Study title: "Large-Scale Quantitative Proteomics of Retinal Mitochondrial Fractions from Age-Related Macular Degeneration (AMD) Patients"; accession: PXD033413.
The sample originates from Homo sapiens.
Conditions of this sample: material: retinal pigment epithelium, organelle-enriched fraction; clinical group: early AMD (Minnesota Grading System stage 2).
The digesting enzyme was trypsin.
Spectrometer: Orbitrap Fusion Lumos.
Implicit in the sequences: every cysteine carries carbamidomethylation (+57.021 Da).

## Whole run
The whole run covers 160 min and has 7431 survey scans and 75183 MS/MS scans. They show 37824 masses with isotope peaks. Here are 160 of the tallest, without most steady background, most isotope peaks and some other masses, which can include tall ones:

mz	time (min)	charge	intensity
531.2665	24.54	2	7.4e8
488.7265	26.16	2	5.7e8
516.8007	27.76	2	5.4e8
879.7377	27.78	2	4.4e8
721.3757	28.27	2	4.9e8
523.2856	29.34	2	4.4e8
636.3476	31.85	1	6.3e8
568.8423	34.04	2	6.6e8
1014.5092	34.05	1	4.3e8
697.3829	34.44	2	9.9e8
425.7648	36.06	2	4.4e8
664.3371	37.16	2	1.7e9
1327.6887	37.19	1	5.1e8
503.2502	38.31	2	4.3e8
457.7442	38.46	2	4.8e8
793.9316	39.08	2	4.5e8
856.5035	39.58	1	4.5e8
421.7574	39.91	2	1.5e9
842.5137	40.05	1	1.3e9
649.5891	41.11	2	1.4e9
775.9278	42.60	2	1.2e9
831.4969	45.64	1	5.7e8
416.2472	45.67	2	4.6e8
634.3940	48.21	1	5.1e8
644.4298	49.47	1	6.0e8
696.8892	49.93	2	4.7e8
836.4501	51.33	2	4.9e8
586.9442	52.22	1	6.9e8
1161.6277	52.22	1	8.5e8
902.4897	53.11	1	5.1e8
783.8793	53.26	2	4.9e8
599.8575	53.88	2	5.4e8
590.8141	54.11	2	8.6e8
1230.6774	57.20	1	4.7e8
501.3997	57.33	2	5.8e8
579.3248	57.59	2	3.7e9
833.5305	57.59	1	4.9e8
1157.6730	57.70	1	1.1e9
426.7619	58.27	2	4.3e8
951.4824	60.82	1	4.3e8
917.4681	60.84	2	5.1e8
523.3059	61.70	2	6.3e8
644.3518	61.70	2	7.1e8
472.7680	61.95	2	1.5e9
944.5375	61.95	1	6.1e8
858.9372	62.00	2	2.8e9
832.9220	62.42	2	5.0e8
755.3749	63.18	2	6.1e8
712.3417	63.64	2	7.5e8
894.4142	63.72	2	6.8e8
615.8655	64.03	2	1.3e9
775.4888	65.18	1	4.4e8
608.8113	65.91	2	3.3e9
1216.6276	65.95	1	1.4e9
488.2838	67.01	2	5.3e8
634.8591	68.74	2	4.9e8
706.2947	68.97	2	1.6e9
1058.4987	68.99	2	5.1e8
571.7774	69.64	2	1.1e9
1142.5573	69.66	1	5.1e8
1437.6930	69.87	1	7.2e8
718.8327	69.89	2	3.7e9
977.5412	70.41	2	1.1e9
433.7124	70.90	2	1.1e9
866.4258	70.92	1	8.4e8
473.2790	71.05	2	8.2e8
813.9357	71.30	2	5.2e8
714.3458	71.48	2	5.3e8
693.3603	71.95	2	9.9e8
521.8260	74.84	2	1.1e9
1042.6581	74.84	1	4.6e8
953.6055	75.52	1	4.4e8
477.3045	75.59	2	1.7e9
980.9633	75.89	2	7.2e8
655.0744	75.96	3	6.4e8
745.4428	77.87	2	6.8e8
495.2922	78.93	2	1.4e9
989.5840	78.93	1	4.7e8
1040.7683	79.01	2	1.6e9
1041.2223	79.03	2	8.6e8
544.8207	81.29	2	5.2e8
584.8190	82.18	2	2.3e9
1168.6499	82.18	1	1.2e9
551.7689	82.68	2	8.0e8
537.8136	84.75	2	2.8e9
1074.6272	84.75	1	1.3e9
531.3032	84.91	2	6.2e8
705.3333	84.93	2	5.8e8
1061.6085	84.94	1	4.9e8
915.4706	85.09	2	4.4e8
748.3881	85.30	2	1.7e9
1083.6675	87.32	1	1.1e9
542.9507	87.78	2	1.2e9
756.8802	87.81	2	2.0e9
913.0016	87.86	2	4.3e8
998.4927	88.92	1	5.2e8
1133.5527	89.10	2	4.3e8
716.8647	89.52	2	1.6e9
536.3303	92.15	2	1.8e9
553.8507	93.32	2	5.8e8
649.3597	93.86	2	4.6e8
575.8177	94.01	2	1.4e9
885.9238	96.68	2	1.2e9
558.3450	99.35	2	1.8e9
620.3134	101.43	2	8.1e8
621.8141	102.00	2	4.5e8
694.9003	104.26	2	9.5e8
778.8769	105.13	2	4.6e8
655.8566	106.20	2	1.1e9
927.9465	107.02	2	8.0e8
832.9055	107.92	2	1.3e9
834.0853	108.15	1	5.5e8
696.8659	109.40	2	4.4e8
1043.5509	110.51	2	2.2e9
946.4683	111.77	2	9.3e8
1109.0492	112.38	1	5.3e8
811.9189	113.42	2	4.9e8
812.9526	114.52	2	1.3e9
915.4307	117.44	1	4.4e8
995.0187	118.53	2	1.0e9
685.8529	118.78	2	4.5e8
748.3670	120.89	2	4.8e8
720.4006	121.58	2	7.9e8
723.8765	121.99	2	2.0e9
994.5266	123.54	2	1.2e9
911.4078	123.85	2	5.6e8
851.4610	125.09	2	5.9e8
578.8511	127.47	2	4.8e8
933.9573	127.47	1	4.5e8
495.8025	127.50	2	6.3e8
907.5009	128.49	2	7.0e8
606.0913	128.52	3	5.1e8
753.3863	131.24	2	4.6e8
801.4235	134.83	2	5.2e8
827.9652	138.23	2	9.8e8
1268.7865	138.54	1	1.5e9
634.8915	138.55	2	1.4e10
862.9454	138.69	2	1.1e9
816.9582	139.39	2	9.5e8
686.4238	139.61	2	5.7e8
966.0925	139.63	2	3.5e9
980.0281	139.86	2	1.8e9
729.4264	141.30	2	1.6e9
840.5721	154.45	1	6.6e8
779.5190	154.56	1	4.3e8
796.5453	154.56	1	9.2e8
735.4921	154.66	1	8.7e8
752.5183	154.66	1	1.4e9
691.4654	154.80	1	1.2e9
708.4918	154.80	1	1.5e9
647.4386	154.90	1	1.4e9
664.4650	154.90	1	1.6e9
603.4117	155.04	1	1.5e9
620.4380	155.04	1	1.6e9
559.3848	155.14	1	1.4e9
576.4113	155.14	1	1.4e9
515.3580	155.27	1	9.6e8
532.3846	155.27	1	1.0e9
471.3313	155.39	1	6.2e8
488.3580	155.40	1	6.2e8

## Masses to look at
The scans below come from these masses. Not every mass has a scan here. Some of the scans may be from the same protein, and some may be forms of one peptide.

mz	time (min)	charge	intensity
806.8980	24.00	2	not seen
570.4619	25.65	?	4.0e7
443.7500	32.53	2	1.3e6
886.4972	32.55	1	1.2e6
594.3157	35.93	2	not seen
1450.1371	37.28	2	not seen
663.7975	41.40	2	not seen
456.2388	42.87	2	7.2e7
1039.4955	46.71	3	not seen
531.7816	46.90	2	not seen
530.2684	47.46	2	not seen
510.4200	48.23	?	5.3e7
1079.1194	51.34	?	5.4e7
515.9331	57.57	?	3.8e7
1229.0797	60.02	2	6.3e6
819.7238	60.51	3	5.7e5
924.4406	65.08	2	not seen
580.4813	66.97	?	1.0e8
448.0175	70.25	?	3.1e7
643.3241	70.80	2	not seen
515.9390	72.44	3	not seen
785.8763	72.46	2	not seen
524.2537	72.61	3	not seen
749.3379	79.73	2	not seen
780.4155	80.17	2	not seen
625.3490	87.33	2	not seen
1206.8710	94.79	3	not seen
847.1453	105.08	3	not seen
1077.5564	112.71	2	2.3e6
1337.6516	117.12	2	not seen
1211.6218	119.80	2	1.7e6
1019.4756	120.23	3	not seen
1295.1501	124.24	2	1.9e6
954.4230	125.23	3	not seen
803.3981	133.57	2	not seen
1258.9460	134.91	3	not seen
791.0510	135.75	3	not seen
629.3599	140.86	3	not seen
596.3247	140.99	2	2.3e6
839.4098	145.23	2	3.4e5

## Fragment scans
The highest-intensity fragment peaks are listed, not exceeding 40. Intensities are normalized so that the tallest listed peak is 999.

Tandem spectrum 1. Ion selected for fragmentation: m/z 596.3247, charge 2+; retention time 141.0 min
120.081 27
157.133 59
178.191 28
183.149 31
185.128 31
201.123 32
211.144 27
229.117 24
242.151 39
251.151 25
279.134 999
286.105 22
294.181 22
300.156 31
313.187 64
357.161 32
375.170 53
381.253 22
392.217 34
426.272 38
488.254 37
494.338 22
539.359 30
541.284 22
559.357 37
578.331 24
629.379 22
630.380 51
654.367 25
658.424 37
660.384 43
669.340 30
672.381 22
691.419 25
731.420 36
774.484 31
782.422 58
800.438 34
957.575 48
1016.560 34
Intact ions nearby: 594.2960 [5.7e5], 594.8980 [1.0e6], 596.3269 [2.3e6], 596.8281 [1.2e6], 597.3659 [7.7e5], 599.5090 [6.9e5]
Possible identities:
1) ALQLCTLLPY (very high)
Protein: Diacylglycerol kinase epsilon (DGKE, P52429)
Annotation: a2 (157.133), internal-LP-CO (183.149), b2 (185.128), internal-LP (211.144), internal-LQ (242.151), y2 (279.134), b3 (313.187), internal-LCT-H2O (357.161), internal-LCT (375.170), y3 (392.217), b4 (426.272), internal-LCTL (488.254), b6-H2O (669.340), b7-H2O (782.422), b7 (800.438)

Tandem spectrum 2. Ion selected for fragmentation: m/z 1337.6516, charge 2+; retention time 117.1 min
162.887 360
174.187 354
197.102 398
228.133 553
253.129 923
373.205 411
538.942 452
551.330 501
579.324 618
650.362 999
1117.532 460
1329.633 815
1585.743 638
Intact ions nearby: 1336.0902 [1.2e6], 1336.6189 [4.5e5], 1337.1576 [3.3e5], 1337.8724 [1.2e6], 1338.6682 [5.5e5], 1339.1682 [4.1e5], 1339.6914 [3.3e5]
Possible identities:
1) NIITHAPNLDNIELYWNSYNNR (low)
Protein: Protein NDRG2 (NDRG2, Q9UN36), if the peptide is right
Annotation: b2 (228.133), a5 (551.330), b5 (579.324), b6 (650.362), y12 (1585.743)

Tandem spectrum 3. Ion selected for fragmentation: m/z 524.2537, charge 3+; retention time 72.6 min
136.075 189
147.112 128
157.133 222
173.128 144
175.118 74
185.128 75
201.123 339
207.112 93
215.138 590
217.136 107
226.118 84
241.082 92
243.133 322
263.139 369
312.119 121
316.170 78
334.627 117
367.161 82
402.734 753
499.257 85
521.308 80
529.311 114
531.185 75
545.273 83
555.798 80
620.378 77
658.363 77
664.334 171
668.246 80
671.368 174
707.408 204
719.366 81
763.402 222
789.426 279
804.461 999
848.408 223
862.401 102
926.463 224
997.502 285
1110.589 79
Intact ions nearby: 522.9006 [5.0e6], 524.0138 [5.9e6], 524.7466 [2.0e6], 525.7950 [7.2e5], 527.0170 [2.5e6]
Possible identities:
1) EEAMIAYVEEMKK (very high)
Protein: Acyl-CoA-binding domain-containing protein 5 (ACBD5, Q5T8D3)
Annotation: imm(Y) (136.075), y1 (147.112), b2-H2O (241.082), b3-H2O (312.119), internal-AMI (316.170), y8++ (499.257), y9++ (555.798), y5 (664.334), y6 (763.402), y7 (926.463), y8 (997.502), y9 (1110.589)

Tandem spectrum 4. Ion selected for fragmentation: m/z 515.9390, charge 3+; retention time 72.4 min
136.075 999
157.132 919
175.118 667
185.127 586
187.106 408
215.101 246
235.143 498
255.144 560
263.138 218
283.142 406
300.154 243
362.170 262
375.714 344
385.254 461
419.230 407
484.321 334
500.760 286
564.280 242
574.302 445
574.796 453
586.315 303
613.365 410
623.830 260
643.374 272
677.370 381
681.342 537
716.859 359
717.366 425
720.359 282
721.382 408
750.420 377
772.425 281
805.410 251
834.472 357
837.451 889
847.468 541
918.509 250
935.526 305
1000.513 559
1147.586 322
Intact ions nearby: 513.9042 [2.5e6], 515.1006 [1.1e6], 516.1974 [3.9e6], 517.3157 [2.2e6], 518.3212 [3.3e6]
Possible identities:
1) LADVFYSHEVPLR (very high)
Protein: UDP-glucose:glycoprotein glucosyltransferase 2 (UGGT2, Q9NYU1)
Annotation: imm(Y) (136.075), a2 (157.132), y1 (175.118), b2 (185.127), internal-DV-CO (187.106), internal-DV (215.101), b3 (300.154), internal-DVF (362.170), y6++ (375.714), y3 (385.254), y7++ (419.230), y4 (484.321), y8++ (500.760), y5 (613.365), y10++ (623.830), y11++ (681.342), y12++ (716.859), y12++ isotope (717.366), y6 (750.420), y7 (837.451), y8 (1000.513), y9 (1147.586)

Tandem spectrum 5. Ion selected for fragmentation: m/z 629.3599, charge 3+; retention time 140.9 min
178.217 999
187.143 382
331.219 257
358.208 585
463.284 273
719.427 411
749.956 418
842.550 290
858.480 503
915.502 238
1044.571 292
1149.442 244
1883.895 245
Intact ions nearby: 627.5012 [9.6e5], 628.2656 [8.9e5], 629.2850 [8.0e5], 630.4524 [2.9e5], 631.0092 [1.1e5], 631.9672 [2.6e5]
Possible identities:
1) GLGCSLLFIPLGLVDRR (high)
Protein: Dol-P-Man:Man(7)GlcNAc(2)-PP-Dol alpha-1,6-mannosyltransferase (ALG12, Q9BV10)
Annotation: y2 (331.219), y6++ (358.208), y8++ (463.284), y13++ (749.956), y15++ (858.480)

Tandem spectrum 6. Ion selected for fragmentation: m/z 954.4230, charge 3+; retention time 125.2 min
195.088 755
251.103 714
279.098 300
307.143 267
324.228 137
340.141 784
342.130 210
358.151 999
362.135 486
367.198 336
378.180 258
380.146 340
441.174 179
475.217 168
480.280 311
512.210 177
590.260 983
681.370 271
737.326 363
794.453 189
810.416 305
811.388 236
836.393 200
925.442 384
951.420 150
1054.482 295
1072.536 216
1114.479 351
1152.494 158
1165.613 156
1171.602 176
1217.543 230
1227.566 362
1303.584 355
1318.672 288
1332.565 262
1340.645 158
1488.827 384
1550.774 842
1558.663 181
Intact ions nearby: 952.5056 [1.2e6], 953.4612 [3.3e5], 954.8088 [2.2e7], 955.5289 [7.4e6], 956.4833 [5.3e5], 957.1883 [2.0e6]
Possible identities:
1) DYTIWLAHSTDPEDYEDGCILGYK (high)
Protein: Sortilin (SORT1, Q99523)
Annotation: a2 (251.103), b2 (279.098), internal-DPE (342.130), b3-H2O (362.135), y3 (367.198), b3 (380.146), internal-HSTD (441.174), b4-H2O (475.217), y4 (480.280), y7 (810.416), y8 (925.442), y9 (1054.482), y10 (1217.543), b11 (1303.584), y11 (1332.565), y13 (1558.663)
Likely co-fragmented peptide: HGYPLIIYDVFPDACK, charge 2, m/z 954.47; its peaks: b2 (195.088), y2 (307.143), b3 (358.151), y3 (378.180), y5 (590.260), b6 (681.370), y6 (737.326), b7 (794.453), y7 (836.393), y8 (951.420), b9 (1072.536), y9 (1114.479), y10 (1227.566), b11 (1318.672), y11 (1340.645)

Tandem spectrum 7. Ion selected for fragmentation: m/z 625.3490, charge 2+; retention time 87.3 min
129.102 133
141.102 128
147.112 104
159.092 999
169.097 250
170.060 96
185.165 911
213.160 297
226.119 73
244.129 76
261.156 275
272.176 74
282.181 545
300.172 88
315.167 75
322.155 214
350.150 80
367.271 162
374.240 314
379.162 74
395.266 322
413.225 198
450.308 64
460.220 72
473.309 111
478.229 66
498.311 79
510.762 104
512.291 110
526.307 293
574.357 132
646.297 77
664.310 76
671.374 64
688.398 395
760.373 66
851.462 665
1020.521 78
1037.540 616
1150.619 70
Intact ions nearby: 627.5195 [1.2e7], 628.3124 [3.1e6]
Possible identities:
1) VLWYNTVLNK (very high)
Protein: Dol-P-Man:Man(7)GlcNAc(2)-PP-Dol alpha-1,6-mannosyltransferase (ALG12, Q9BV10)
Annotation: y1-H2O (129.102), y1 (147.112), imm(W) (159.092), a2 (185.165), b2 (213.160), y2-NH3 (244.129), y2 (261.156), internal-LW-CO (272.176), internal-LW (300.172), internal-NTV (315.167), internal-WY-CO (322.155), internal-WY (350.150), y3 (374.240), internal-YNT (379.162), y4 (473.309), internal-YNTV (478.229), y8-NH3++ (510.762), y5 (574.357), y6-NH3 (671.374), y6 (688.398), b6-NH3 (760.373), y7 (851.462), y8-NH3 (1020.521), y8 (1037.540), y9 (1150.619)

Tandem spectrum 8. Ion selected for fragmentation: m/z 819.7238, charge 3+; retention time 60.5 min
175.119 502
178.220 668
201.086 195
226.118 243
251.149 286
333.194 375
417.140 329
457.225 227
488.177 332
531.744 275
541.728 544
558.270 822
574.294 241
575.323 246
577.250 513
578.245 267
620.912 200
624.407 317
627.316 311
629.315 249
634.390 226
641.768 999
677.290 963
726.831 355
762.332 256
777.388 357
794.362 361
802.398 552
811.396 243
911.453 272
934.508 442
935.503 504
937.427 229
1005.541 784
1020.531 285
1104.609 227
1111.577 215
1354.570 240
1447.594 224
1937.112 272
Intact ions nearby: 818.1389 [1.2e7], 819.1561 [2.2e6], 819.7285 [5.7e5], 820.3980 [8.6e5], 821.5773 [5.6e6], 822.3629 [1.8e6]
Possible identities:
1) YQDHLHQCAEAVAFDQNALVK (high)
Protein: BLOC-1-related complex subunit 5 (BORCS5, Q969J3)
Annotation: b8++ (541.728), b9++ (577.250), b10++ (641.768), b11++ (677.290), b12++ (726.831), b13++ (762.332), b6 (794.362), y8 (934.508), y8 isotope (935.503), y9 (1005.541), y10 (1104.609)

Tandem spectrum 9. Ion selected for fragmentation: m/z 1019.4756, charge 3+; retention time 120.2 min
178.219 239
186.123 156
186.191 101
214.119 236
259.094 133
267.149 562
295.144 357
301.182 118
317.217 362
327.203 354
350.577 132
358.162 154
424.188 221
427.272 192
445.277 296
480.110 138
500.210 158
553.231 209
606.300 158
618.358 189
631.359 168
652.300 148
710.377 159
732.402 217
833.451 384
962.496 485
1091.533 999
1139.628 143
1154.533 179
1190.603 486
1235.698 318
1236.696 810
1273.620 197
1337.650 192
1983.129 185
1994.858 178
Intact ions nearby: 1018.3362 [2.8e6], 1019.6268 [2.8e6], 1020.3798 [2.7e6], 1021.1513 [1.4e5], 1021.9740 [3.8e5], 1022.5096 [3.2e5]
Possible identities:
1) FFEEVNDPAKNDALEM(ox)VEETTWQGLK (very high)
Protein: Very long-chain specific acyl-CoA dehydrogenase, mitochondrial (ACADVL, P49748)
Annotation: internal-VN-CO (186.123), internal-VN (214.119), internal-EE (259.094), a2 (267.149), b2 (295.144), y3 (317.217), internal-EEV (358.162), b3 (424.188), y4 (445.277), b4 (553.231), y5 (631.359), b5 (652.300), y6 (732.402), y7 (833.451), y8 (962.496), y9 (1091.533), y10 (1190.603), y11 (1337.650)

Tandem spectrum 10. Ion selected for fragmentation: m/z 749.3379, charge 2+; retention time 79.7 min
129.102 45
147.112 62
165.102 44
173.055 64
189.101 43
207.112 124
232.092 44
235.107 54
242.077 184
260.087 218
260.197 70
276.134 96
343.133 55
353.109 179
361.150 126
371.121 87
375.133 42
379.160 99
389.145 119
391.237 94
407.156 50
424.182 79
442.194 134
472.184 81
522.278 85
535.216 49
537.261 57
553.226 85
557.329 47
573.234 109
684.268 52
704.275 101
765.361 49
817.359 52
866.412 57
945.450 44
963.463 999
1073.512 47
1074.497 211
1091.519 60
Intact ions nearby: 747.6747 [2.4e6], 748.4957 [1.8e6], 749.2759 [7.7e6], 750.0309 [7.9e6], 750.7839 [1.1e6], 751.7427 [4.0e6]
Possible identities:
1) N(deam)GSFQPTNEMMLK (very high)
Protein: Acyl-CoA-binding domain-containing protein 5 (ACBD5, Q5T8D3)
Annotation: y1-H2O (129.102), y1 (147.112), b2 (173.055), internal-SF-CO (207.112), a3 (232.092), internal-SF (235.107), b3-H2O (242.077), b3 (260.087), y2 (260.197), internal-FQ (276.134), internal-NEM (375.133), a4 (379.160), b4-H2O (389.145), y3 (391.237), b4 (407.156), internal-PTNE (442.194), y4 (522.278), b5 (535.216), y9-H2O++ (537.261), internal-PTNEM (573.234), internal-PTNEMM (704.275), y6 (765.361), y7 (866.412), y8-H2O (945.450), y8 (963.463), y9-H2O (1073.512), y9-NH3 (1074.497), y9 (1091.519)

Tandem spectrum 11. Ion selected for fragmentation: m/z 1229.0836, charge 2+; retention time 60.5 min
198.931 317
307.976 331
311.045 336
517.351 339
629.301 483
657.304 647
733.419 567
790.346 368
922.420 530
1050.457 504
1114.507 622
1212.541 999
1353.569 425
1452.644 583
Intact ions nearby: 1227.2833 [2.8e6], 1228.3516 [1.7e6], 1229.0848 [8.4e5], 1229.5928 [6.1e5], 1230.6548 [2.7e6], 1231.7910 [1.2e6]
Possible identities:
1) YQDHLHQCAEAVAFDQNALVK (low)
Protein: BLOC-1-related complex subunit 5 (BORCS5, Q969J3), if the peptide is right
Annotation: a5 (629.301), b5 (657.304), b7 (922.420), b11 (1353.569), b12 (1452.644)

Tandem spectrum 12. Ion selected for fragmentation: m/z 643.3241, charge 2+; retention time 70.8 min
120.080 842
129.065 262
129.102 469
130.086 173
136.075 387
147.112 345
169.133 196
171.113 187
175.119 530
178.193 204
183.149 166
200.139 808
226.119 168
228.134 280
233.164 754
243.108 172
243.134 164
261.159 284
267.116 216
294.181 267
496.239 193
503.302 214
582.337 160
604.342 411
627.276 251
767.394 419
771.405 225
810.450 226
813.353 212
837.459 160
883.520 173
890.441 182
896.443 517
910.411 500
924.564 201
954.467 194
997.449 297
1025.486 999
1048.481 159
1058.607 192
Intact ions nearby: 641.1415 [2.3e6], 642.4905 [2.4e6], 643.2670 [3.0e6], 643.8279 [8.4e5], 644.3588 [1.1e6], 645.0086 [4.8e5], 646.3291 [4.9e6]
Possible identities:
1) FLEEYTSQLR (very high)
Protein: WASH complex subunit 4 (WASHC4, Q2M389)
Annotation: imm(F) (120.080), imm(Y) (136.075), y1 (175.119), a2 (233.164), internal-LE (243.134), b2 (261.159), y5 (604.342), y6 (767.394), y7 (896.443), y8 (1025.486)

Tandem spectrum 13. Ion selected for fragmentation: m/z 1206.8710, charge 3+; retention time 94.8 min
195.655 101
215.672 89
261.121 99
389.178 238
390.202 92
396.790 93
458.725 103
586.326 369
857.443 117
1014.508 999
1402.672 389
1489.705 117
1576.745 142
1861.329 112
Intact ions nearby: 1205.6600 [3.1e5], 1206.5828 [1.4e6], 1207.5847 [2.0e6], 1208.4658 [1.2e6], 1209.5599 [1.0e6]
Possible identities:
1) SGEELDGFEGEASSTSMISGASSPYQPTTEPVSQR (low)
Protein: CKLF-like MARVEL transmembrane domain-containing protein 4 (CMTM4, Q8IZR5), if the peptide is right
Annotation: internal-PY (261.121), internal-PYQ (389.178), y3 (390.202), y5 (586.326), y9 (1014.508), y12 (1402.672), y13 (1489.705), y14 (1576.745)

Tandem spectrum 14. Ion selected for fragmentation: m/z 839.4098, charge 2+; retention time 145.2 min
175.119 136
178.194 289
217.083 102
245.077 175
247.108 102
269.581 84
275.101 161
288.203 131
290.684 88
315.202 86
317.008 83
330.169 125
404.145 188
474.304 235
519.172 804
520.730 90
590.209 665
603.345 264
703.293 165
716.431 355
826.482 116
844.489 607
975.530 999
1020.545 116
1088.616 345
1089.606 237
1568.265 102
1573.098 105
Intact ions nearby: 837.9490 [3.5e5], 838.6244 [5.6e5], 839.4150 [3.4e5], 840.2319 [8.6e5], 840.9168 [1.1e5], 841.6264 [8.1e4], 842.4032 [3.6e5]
Possible identities:
1) (pyro)-QYEDALMQLESVLR (very high)
Protein: Cytochrome P450 20A1 (CYP20A1, Q6UW02)
Annotation: y1 (175.119), internal-ES (217.083), internal-ED (245.077), a2 (247.108), b2 (275.101), y2 (288.203), b3 (404.145), y4 (474.304), b4 (519.172), b5 (590.209), y5 (603.345), b6 (703.293), y6 (716.431), y7-H2O (826.482), y7 (844.489), y8 (975.530), y9 (1088.616)

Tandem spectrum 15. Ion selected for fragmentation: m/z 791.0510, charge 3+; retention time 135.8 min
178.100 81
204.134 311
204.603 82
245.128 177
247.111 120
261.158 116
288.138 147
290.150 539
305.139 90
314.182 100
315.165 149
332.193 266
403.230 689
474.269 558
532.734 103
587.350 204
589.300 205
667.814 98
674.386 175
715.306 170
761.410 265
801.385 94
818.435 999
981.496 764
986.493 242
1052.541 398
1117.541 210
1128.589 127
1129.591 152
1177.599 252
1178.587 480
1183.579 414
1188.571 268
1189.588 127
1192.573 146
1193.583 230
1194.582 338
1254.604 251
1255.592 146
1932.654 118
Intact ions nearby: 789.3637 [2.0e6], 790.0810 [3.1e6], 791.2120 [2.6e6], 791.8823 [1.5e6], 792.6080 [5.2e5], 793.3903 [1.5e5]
Possible identities:
1) AAFLADPVSNMAMAYGSSLAAQGK (very high)
Protein: Protein YIF1B (YIF1B, Q5BJH7)
Annotation: y2 (204.134), internal-FL (261.158), b3 (290.150), y3-H2O (314.182), y3-NH3 (315.165), y3 (332.193), b4 (403.230), b5 (474.269), y6 (587.350), b6 (589.300), y7 (674.386), y8 (761.410), y9 (818.435), y10 (981.496), b10 (986.493), y11 (1052.541), b11 (1117.541), y12 (1183.579), b12 (1188.571), y13 (1254.604)

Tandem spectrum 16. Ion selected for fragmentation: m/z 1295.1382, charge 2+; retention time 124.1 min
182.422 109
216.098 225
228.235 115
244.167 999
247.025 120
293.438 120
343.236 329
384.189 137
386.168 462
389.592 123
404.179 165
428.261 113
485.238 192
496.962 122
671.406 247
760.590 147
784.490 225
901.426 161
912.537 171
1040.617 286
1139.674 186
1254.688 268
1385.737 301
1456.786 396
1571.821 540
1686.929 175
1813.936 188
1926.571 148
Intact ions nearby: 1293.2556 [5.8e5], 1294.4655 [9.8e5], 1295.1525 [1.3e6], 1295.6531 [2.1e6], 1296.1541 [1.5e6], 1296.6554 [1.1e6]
Possible identities:
1) TSQSVSGEEIDAMDVQQLSQIVPK (very high)
Protein: Calcium-transporting ATPase type 2C member 1 (ATP2C1, P98194)
Annotation: internal-SQ (216.098), y2 (244.167), y3 (343.236), b4-H2O (386.168), b4 (404.179), b5-H2O (485.238), y6 (671.406), y7 (784.490), y8 (912.537), y9 (1040.617), y10 (1139.674), y11 (1254.688), y12 (1385.737), y13 (1456.786), y14 (1571.821), y16 (1813.936)

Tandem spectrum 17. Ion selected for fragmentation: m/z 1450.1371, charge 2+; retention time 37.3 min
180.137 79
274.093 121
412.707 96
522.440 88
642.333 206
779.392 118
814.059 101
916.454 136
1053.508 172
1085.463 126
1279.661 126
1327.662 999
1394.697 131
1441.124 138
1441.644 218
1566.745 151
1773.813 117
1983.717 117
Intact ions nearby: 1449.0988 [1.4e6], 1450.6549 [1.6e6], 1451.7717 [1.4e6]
Possible identities:
1) SVTVVEDDEDEDGDDLLHHHHVSGSR (high)
Protein: a variant or close relative of Prelamin-A/C (LMNA, P02545)
Annotation: y6 (642.333), y7 (779.392), y8 (916.454), y9 (1053.508), y19++ (1085.463), y11 (1279.661), y12 (1394.697), parent-H2O++ (1441.124), parent-NH3++ (1441.644), y14 (1566.745)

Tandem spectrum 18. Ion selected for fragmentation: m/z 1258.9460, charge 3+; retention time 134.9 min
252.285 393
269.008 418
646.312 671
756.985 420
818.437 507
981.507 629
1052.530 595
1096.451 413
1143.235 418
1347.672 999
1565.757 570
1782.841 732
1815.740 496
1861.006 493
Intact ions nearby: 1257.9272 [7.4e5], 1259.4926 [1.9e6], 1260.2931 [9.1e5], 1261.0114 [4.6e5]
Compared with scan 15, the neutral mass is about 1403.68 Da heavier. The peaks in common include scan 15's y9, y10 and y11.
Possible identities:
1) APGGLSYPAASPTPHAAFLADPVSNMAMAYGSSLAAQGK (low)
Protein: Protein YIF1B (YIF1B, Q5BJH7), if the peptide is right
Annotation: b7 (646.312), y9 (818.437), y10 (981.507), y11 (1052.530), y18 (1782.841)

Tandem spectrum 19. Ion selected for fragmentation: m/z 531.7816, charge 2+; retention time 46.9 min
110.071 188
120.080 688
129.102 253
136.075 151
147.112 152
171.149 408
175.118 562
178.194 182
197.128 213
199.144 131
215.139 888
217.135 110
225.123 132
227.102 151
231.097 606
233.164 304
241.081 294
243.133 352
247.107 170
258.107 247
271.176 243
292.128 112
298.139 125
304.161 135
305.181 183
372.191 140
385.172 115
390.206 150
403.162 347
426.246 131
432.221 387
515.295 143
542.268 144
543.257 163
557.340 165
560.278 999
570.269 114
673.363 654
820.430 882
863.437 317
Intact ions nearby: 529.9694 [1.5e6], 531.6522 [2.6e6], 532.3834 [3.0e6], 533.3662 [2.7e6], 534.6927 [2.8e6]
Possible identities:
1) ELFIQQER (very high)
Protein: Leucyl-cystinyl aminopeptidase (LNPEP, Q9UIQ6)
Annotation: imm(F) (120.080), y1 (175.118), a2 (215.139), b2-H2O (225.123), b2 (243.133), internal-QE (258.107), y2 (304.161), b3-H2O (372.191), b3 (390.206), y3 (432.221), y4-H2O (542.268), y4-NH3 (543.257), y4 (560.278), y5 (673.363), y6 (820.430)

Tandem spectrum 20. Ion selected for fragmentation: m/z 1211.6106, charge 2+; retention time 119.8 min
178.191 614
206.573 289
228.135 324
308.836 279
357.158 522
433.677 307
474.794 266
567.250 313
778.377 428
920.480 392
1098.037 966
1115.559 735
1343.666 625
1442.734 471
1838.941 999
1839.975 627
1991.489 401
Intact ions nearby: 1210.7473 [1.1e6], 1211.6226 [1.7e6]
Possible identities:
1) INPVCPADLVIDHSIQVDFNR (high)
Protein: Cytoplasmic aconitate hydratase (ACO1, P21399)
Annotation: b2 (228.135), internal-PVC (357.158), b5-NH3 (567.250), y6 (778.377), y19++ (1098.037), y9 (1115.559), y11 (1343.666), y12 (1442.734), y16 (1838.941)

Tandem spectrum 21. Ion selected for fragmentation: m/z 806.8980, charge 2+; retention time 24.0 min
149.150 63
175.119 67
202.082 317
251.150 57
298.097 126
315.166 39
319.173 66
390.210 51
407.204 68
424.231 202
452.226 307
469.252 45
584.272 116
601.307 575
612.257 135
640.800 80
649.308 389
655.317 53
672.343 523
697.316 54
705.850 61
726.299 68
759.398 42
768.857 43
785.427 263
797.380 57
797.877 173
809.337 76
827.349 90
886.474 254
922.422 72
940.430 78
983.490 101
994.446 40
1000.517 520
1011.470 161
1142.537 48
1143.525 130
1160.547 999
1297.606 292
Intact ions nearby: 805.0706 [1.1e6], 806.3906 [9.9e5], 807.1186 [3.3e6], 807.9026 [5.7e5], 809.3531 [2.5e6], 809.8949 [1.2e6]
Possible identities: unidentified
Several fragments fit a peptide of similar m/z: SNIHCNTIAPNAGSR, charge 2, m/z 806.39; its peaks: y1 (175.119), b2 (202.082), b3 (315.166), y3 (319.173), y4 (390.210), b4 (452.226), y6 (601.307), b5 (612.257), y7 (672.343), b6 (726.299), y8 (785.427), b7 (827.349), y9 (886.474), b8 (940.430), y10 (1000.517), b9 (1011.470), y11 (1160.547), y12 (1297.606)

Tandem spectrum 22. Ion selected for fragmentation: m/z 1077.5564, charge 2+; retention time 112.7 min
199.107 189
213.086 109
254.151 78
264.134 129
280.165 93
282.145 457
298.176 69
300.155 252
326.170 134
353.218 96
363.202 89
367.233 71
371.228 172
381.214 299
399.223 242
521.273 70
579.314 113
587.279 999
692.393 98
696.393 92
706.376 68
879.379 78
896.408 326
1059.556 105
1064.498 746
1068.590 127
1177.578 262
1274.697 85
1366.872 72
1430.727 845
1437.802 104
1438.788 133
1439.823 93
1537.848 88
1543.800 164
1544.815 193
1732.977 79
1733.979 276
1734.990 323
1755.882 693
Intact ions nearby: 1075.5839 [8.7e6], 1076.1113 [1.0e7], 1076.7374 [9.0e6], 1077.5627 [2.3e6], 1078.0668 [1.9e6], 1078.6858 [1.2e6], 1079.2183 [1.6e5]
Possible identities:
1) TPTVPDLPGVLPAPPDGPEER (high)
Protein: Protein MTSS 1 (MTSS1, O43312)
Annotation: b2 (199.107), internal-PD (213.086), internal-PGV (254.151), internal-PTV-H2O (280.165), b3-H2O (282.145), internal-PTV (298.176), b3 (300.155), internal-PDL (326.170), internal-PAPP (363.202), internal-LPGV (367.233), a4 (371.228), b4-H2O (381.214), b4 (399.223), internal-PDLPGV (579.314), y5 (587.279), b7-H2O (706.376), y8-NH3 (879.379), y8 (896.408), y10 (1064.498), y11 (1177.578), y14 (1430.727), y15 (1543.800), y15 isotope (1544.815), y17 (1755.882)

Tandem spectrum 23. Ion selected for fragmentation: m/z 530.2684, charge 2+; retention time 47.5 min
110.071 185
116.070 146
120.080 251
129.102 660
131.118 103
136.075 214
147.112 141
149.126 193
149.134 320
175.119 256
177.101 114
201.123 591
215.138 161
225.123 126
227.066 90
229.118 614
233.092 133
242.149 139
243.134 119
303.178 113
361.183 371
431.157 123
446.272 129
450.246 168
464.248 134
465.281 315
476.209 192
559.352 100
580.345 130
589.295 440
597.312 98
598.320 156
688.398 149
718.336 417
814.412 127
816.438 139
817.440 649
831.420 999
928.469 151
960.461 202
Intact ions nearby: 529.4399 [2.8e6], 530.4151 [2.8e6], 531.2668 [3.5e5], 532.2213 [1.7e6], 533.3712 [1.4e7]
Possible identities:
1) VELELDGER (very high)
Protein: Diacylglycerol kinase epsilon (DGKE, P52429)
Annotation: y1 (175.119), a2 (201.123), internal-EL-CO (215.138), internal-EL-H2O (225.123), b2 (229.118), internal-EL (243.134), y3 (361.183), y4 (476.209), y5 (589.295), y6 (718.336), y7 (831.420), y8 (960.461)

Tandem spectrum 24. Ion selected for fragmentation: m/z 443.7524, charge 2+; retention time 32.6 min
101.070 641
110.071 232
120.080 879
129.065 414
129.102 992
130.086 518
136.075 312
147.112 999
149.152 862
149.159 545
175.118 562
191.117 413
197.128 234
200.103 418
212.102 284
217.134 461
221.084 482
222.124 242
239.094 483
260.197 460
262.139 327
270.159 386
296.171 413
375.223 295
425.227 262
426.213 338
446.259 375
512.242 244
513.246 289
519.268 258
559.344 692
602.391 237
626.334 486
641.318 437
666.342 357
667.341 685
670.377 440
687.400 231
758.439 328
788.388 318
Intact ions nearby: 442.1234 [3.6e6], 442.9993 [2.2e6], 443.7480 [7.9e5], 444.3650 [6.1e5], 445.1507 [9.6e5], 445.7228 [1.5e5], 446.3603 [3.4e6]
Possible identities:
1) GAAQLALDK (very high)
Protein: Very long-chain specific acyl-CoA dehydrogenase, mitochondrial (ACADVL, P49748)
Annotation: a2 (101.070), b2 (129.065), y1-H2O (129.102), y1-NH3 (130.086), y1 (147.112), b3 (200.103), y2 (262.139), y3 (375.223), y4 (446.259), y5 (559.344), y6-NH3 (670.377), y6 (687.400), y7 (758.439)

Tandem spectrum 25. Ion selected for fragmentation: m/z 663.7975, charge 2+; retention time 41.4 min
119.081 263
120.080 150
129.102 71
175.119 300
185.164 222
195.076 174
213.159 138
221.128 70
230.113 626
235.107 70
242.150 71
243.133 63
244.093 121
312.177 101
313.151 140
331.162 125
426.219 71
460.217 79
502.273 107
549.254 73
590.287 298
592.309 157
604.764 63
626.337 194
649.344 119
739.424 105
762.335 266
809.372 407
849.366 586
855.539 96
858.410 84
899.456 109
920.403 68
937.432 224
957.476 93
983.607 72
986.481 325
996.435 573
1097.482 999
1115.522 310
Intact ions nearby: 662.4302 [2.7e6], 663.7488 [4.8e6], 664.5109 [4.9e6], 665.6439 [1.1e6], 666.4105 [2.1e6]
Possible identities:
1) TQTFSGDFMHR (very high)
Protein: Transmembrane protein 87A (TMEM87A, Q8NBN3)
Annotation: imm(F) (120.080), y1 (175.119), b2 (230.113), internal-FS (235.107), y2 (312.177), b3-H2O (313.151), b3 (331.162), b4-H2O (460.217), y4 (590.287), y10-NH3++ (604.764), y6 (762.335), y7 (849.366), y8 (996.435), y9 (1097.482)
Likely co-fragmented peptide: VLESCLSLGGHR, charge 2, m/z 664.34; its peaks: b2 (213.159), y4 (426.219), y6 (626.337), y7 (739.424), y8 (899.456), y9 (986.481), y10 (1115.522)

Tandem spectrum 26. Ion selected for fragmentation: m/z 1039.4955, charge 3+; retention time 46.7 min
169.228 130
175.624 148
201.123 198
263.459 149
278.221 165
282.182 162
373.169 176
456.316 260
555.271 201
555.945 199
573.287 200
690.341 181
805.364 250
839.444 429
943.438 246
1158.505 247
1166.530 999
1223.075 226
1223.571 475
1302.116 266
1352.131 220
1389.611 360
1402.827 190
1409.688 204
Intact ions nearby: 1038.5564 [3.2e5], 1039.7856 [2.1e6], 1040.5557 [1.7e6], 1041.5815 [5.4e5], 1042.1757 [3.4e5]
Possible identities:
1) VTVDTGVIPASEEKAETPTAAEDDNEGDKK (low)
Protein: Eukaryotic translation initiation factor 5B (EIF5B, O60841), if the peptide is right
Annotation: b2 (201.123), b3-H2O (282.182), internal-VDTG (373.169), b6 (573.287), y6 (690.341), y7 (805.364), y22++ (1166.530), y23++ (1223.075), y23++ isotope (1223.571), y13 (1389.611)

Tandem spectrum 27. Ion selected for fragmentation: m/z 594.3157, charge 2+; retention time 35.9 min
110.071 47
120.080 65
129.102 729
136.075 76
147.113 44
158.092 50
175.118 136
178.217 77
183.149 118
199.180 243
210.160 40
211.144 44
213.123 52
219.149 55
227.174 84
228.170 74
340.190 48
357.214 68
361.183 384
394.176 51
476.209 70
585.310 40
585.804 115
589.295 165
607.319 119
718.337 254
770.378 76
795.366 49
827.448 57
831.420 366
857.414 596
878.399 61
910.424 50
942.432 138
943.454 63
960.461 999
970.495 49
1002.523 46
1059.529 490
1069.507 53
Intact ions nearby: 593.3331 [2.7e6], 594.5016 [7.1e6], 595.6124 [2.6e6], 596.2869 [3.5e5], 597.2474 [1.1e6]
Against scan 23, this peptide measures about 128.09 Da heavier. Recurring here: scan 23's y1, y3, y4, y5, y6, y7 and y8. Shifted by that mass: that scan's b2 to 357.214 (b3 here).
Possible identities:
1) KVELELDGER (very high)
Protein: Diacylglycerol kinase epsilon (DGKE, P52429)
Annotation: y1-NH3 (158.092), y1 (175.118), b2-H2O (210.160), b2-NH3 (211.144), b2 (228.170), b3-NH3 (340.190), b3 (357.214), y3 (361.183), y4 (476.209), parent-H2O++ (585.310), parent-NH3++ (585.804), y5 (589.295), y6 (718.337), b7 (827.448), y7 (831.420), y8 (960.461), y9 (1059.529)

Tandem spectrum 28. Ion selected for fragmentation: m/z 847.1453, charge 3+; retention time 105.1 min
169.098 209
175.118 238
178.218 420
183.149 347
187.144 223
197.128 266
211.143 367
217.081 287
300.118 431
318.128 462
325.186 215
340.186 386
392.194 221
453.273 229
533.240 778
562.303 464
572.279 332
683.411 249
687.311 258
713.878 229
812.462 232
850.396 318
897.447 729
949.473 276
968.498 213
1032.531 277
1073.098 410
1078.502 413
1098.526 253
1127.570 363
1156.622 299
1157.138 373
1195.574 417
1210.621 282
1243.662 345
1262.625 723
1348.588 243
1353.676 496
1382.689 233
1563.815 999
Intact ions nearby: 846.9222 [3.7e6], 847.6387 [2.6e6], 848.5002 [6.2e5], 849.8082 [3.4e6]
Possible identities:
1) VKPAPLEIKPLPEWEELQAPVR (high)
Protein: GRB2-associated-binding protein 1 (GAB1, Q13480)
Annotation: y1 (175.118), b2-NH3 (211.143), internal-PLE (340.186), y6 (683.411), y7 (812.462), y9 (1127.570), y20++ (1156.622), y11 (1353.676), y13 (1563.815)
Likely co-fragmented peptide: SETITEEELVGLMNK, charge 2, m/z 846.92; its peaks: b2 (217.081), b3 (318.128), y3 (392.194), y9 (1032.531), y11 (1262.625)

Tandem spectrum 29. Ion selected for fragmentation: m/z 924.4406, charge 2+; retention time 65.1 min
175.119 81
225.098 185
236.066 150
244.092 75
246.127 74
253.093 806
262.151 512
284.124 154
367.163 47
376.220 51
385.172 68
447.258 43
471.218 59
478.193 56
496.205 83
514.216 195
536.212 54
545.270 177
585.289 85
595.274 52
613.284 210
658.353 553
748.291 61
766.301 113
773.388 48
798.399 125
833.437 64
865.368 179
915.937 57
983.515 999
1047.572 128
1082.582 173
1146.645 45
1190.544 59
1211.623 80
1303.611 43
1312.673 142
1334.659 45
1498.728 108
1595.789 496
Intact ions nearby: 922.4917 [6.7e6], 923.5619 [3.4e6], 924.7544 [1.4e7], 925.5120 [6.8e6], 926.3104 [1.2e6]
Possible identities:
1) DHPGETEVPLDLPADSR (very high)
Protein: Na(+)/dicarboxylate cotransporter 3 (SLC13A3, Q8WWT9)
Annotation: y1 (175.119), a2 (225.098), b2 (253.093), y2 (262.151), internal-PGE (284.124), internal-PGET (385.172), internal-PGETE (514.216), b5 (536.212), y5 (545.270), internal-PGETEV (613.284), y6 (658.353), b7-H2O (748.291), b7 (766.301), y15++ (798.399), b8 (865.368), parent-NH3++ (915.937), y9 (983.515), y10 (1082.582), y11 (1211.623), b12 (1303.611), y12 (1312.673), y14 (1498.728), y15 (1595.789)

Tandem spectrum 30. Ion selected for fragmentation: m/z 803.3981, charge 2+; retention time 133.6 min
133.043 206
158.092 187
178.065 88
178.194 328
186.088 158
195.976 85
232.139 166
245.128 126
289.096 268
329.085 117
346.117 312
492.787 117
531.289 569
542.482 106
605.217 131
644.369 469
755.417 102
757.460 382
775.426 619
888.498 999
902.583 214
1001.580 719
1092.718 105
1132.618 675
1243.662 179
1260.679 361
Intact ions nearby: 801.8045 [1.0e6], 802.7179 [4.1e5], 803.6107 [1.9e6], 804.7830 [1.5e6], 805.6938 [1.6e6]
Possible identities:
1) NACQMLMILGLEGR (very high)
Protein: Cullin-3 (CUL3, Q13618)
Annotation: imm(C(cam)) (133.043), a2 (158.092), b2 (186.088), y2 (232.139), internal-CQ (289.096), b3-NH3 (329.085), b3 (346.117), y9-NH3++ (492.787), y5 (531.289), b5 (605.217), y6 (644.369), y7 (757.460), y8 (888.498), y9 (1001.580), y10 (1132.618), y11-NH3 (1243.662), y11 (1260.679)

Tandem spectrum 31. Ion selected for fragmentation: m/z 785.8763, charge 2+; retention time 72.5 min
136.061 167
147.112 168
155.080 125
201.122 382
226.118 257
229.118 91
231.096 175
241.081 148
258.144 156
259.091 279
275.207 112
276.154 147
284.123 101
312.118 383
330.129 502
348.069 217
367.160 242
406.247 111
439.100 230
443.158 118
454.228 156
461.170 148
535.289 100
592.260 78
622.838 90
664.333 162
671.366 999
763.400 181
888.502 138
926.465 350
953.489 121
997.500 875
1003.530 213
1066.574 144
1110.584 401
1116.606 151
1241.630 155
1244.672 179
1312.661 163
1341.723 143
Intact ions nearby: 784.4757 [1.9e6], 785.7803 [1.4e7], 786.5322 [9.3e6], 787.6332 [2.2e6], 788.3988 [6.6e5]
Same neutral mass as scan 3, in a different charge state and at about the same time. Shared peaks include that scan's y1, y5, y6, y7, y8 and y9.
Possible identities:
1) EEAMIAYVEEMKK (very high)
Protein: Acyl-CoA-binding domain-containing protein 5 (ACBD5, Q5T8D3)
Annotation: y1 (147.112), a2 (231.096), b2-H2O (241.081), b2 (259.091), y2 (275.207), b3-H2O (312.118), b3 (330.129), y3 (406.247), b4-H2O (443.158), b4 (461.170), y4 (535.289), y5 (664.333), y6 (763.400), y7 (926.465), y8 (997.500), y9 (1110.584), y10 (1241.630), y11 (1312.661)
Likely co-fragmented peptide: DLPGALDEKELIEK, charge 2, m/z 785.42; its peaks: b2 (229.118), y2 (276.154), b5 (454.228), y7 (888.502), y8 (1003.530), y9 (1116.606), y11 (1244.672), y12 (1341.723)

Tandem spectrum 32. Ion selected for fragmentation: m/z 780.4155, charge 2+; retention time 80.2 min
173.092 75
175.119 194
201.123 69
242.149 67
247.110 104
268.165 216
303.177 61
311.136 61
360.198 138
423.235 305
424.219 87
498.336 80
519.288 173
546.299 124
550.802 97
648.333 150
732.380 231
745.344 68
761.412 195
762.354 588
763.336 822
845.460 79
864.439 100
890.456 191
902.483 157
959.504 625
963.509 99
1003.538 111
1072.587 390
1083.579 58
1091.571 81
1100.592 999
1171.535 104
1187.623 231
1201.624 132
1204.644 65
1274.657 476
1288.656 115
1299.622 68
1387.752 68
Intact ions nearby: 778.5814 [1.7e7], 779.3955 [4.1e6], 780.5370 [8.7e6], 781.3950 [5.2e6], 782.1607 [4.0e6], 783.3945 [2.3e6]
Possible identities:
1) ATISSPLELEGTVSR (very high)
Protein: BLOC-1-related complex subunit 6 (BORCS6, Q96GS4)
Annotation: b2 (173.092), y1 (175.119), internal-IS (201.123), b3-H2O (268.165), y5 (519.288), y10++ (550.802), y6 (648.333), y7 (761.412), y8 (890.456), y9 (1003.538), y10 (1100.592), y11 (1187.623), y12 (1274.657), y13 (1387.752)

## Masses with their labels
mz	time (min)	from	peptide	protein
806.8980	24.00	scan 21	unassigned	-
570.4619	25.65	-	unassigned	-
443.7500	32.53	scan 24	GAAQLALDK	ACADVL
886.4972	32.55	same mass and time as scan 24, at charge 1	GAAQLALDK	ACADVL
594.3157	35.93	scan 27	KVELELDGER	DGKE
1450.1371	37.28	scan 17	SVTVVEDDEDEDGDDLLHHHHVSGSR	a variant or close relative of LMNA
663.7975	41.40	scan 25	TQTFSGDFMHR	TMEM87A
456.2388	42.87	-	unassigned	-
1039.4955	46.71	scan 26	VTVDTGVIPASEEKAETPTAAEDDNEGDKK (uncertain)	EIF5B, if the peptide is right
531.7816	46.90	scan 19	ELFIQQER	LNPEP
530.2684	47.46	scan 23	VELELDGER	DGKE
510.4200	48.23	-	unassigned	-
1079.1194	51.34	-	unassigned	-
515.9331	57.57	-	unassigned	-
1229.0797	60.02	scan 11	YQDHLHQCAEAVAFDQNALVK (uncertain)	BORCS5, if the peptide is right
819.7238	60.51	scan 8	YQDHLHQCAEAVAFDQNALVK	BORCS5
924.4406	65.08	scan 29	DHPGETEVPLDLPADSR	SLC13A3
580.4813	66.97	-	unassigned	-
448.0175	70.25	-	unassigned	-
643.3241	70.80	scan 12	FLEEYTSQLR	WASHC4
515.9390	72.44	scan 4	LADVFYSHEVPLR	UGGT2
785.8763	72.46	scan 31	EEAMIAYVEEMKK	ACBD5
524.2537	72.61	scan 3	EEAMIAYVEEMKK	ACBD5
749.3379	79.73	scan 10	N(deam)GSFQPTNEMMLK	ACBD5
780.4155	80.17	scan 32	ATISSPLELEGTVSR	BORCS6
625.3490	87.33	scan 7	VLWYNTVLNK	ALG12
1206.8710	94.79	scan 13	SGEELDGFEGEASSTSMISGASSPYQPTTEPVSQR (uncertain)	CMTM4, if the peptide is right
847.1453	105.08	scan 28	VKPAPLEIKPLPEWEELQAPVR	GAB1
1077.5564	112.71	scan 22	TPTVPDLPGVLPAPPDGPEER	MTSS1
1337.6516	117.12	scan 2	NIITHAPNLDNIELYWNSYNNR (uncertain)	NDRG2, if the peptide is right
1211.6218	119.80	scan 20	INPVCPADLVIDHSIQVDFNR	ACO1
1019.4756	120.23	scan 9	FFEEVNDPAKNDALEM(ox)VEETTWQGLK	ACADVL
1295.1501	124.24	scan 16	TSQSVSGEEIDAMDVQQLSQIVPK	ATP2C1
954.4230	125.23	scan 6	DYTIWLAHSTDPEDYEDGCILGYK	SORT1
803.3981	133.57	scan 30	NACQMLMILGLEGR	CUL3
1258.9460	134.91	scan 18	APGGLSYPAASPTPHAAFLADPVSNMAMAYGSSLAAQGK (uncertain)	YIF1B, if the peptide is right
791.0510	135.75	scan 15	AAFLADPVSNMAMAYGSSLAAQGK	YIF1B
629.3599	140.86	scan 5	GLGCSLLFIPLGLVDRR	ALG12
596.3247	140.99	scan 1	ALQLCTLLPY	DGKE
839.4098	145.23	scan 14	(pyro)-QYEDALMQLESVLR	CYP20A1

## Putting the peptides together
- Scans 1, 23 and 27: 3 peptides of Diacylglycerol kinase epsilon (DGKE, P52429). These scans cover residues 260-269 and 426-435 of its 567 residues.
- Scans 3, 10 and 31: 2 peptides of Acyl-CoA-binding domain-containing protein 5 (ACBD5, Q5T8D3). These scans cover residues 58-70 and 111-123 of its 534 residues.
- Scans 5 and 7: 2 peptides of Dol-P-Man:Man(7)GlcNAc(2)-PP-Dol alpha-1,6-mannosyltransferase (ALG12, Q9BV10). These scans cover residues 242-251 and 271-287 of its 488 residues.
- Scans 9 and 24: 2 peptides of Very long-chain specific acyl-CoA dehydrogenase, mitochondrial (ACADVL, P49748). These scans cover residues 43-51 and 112-137 of its 655 residues.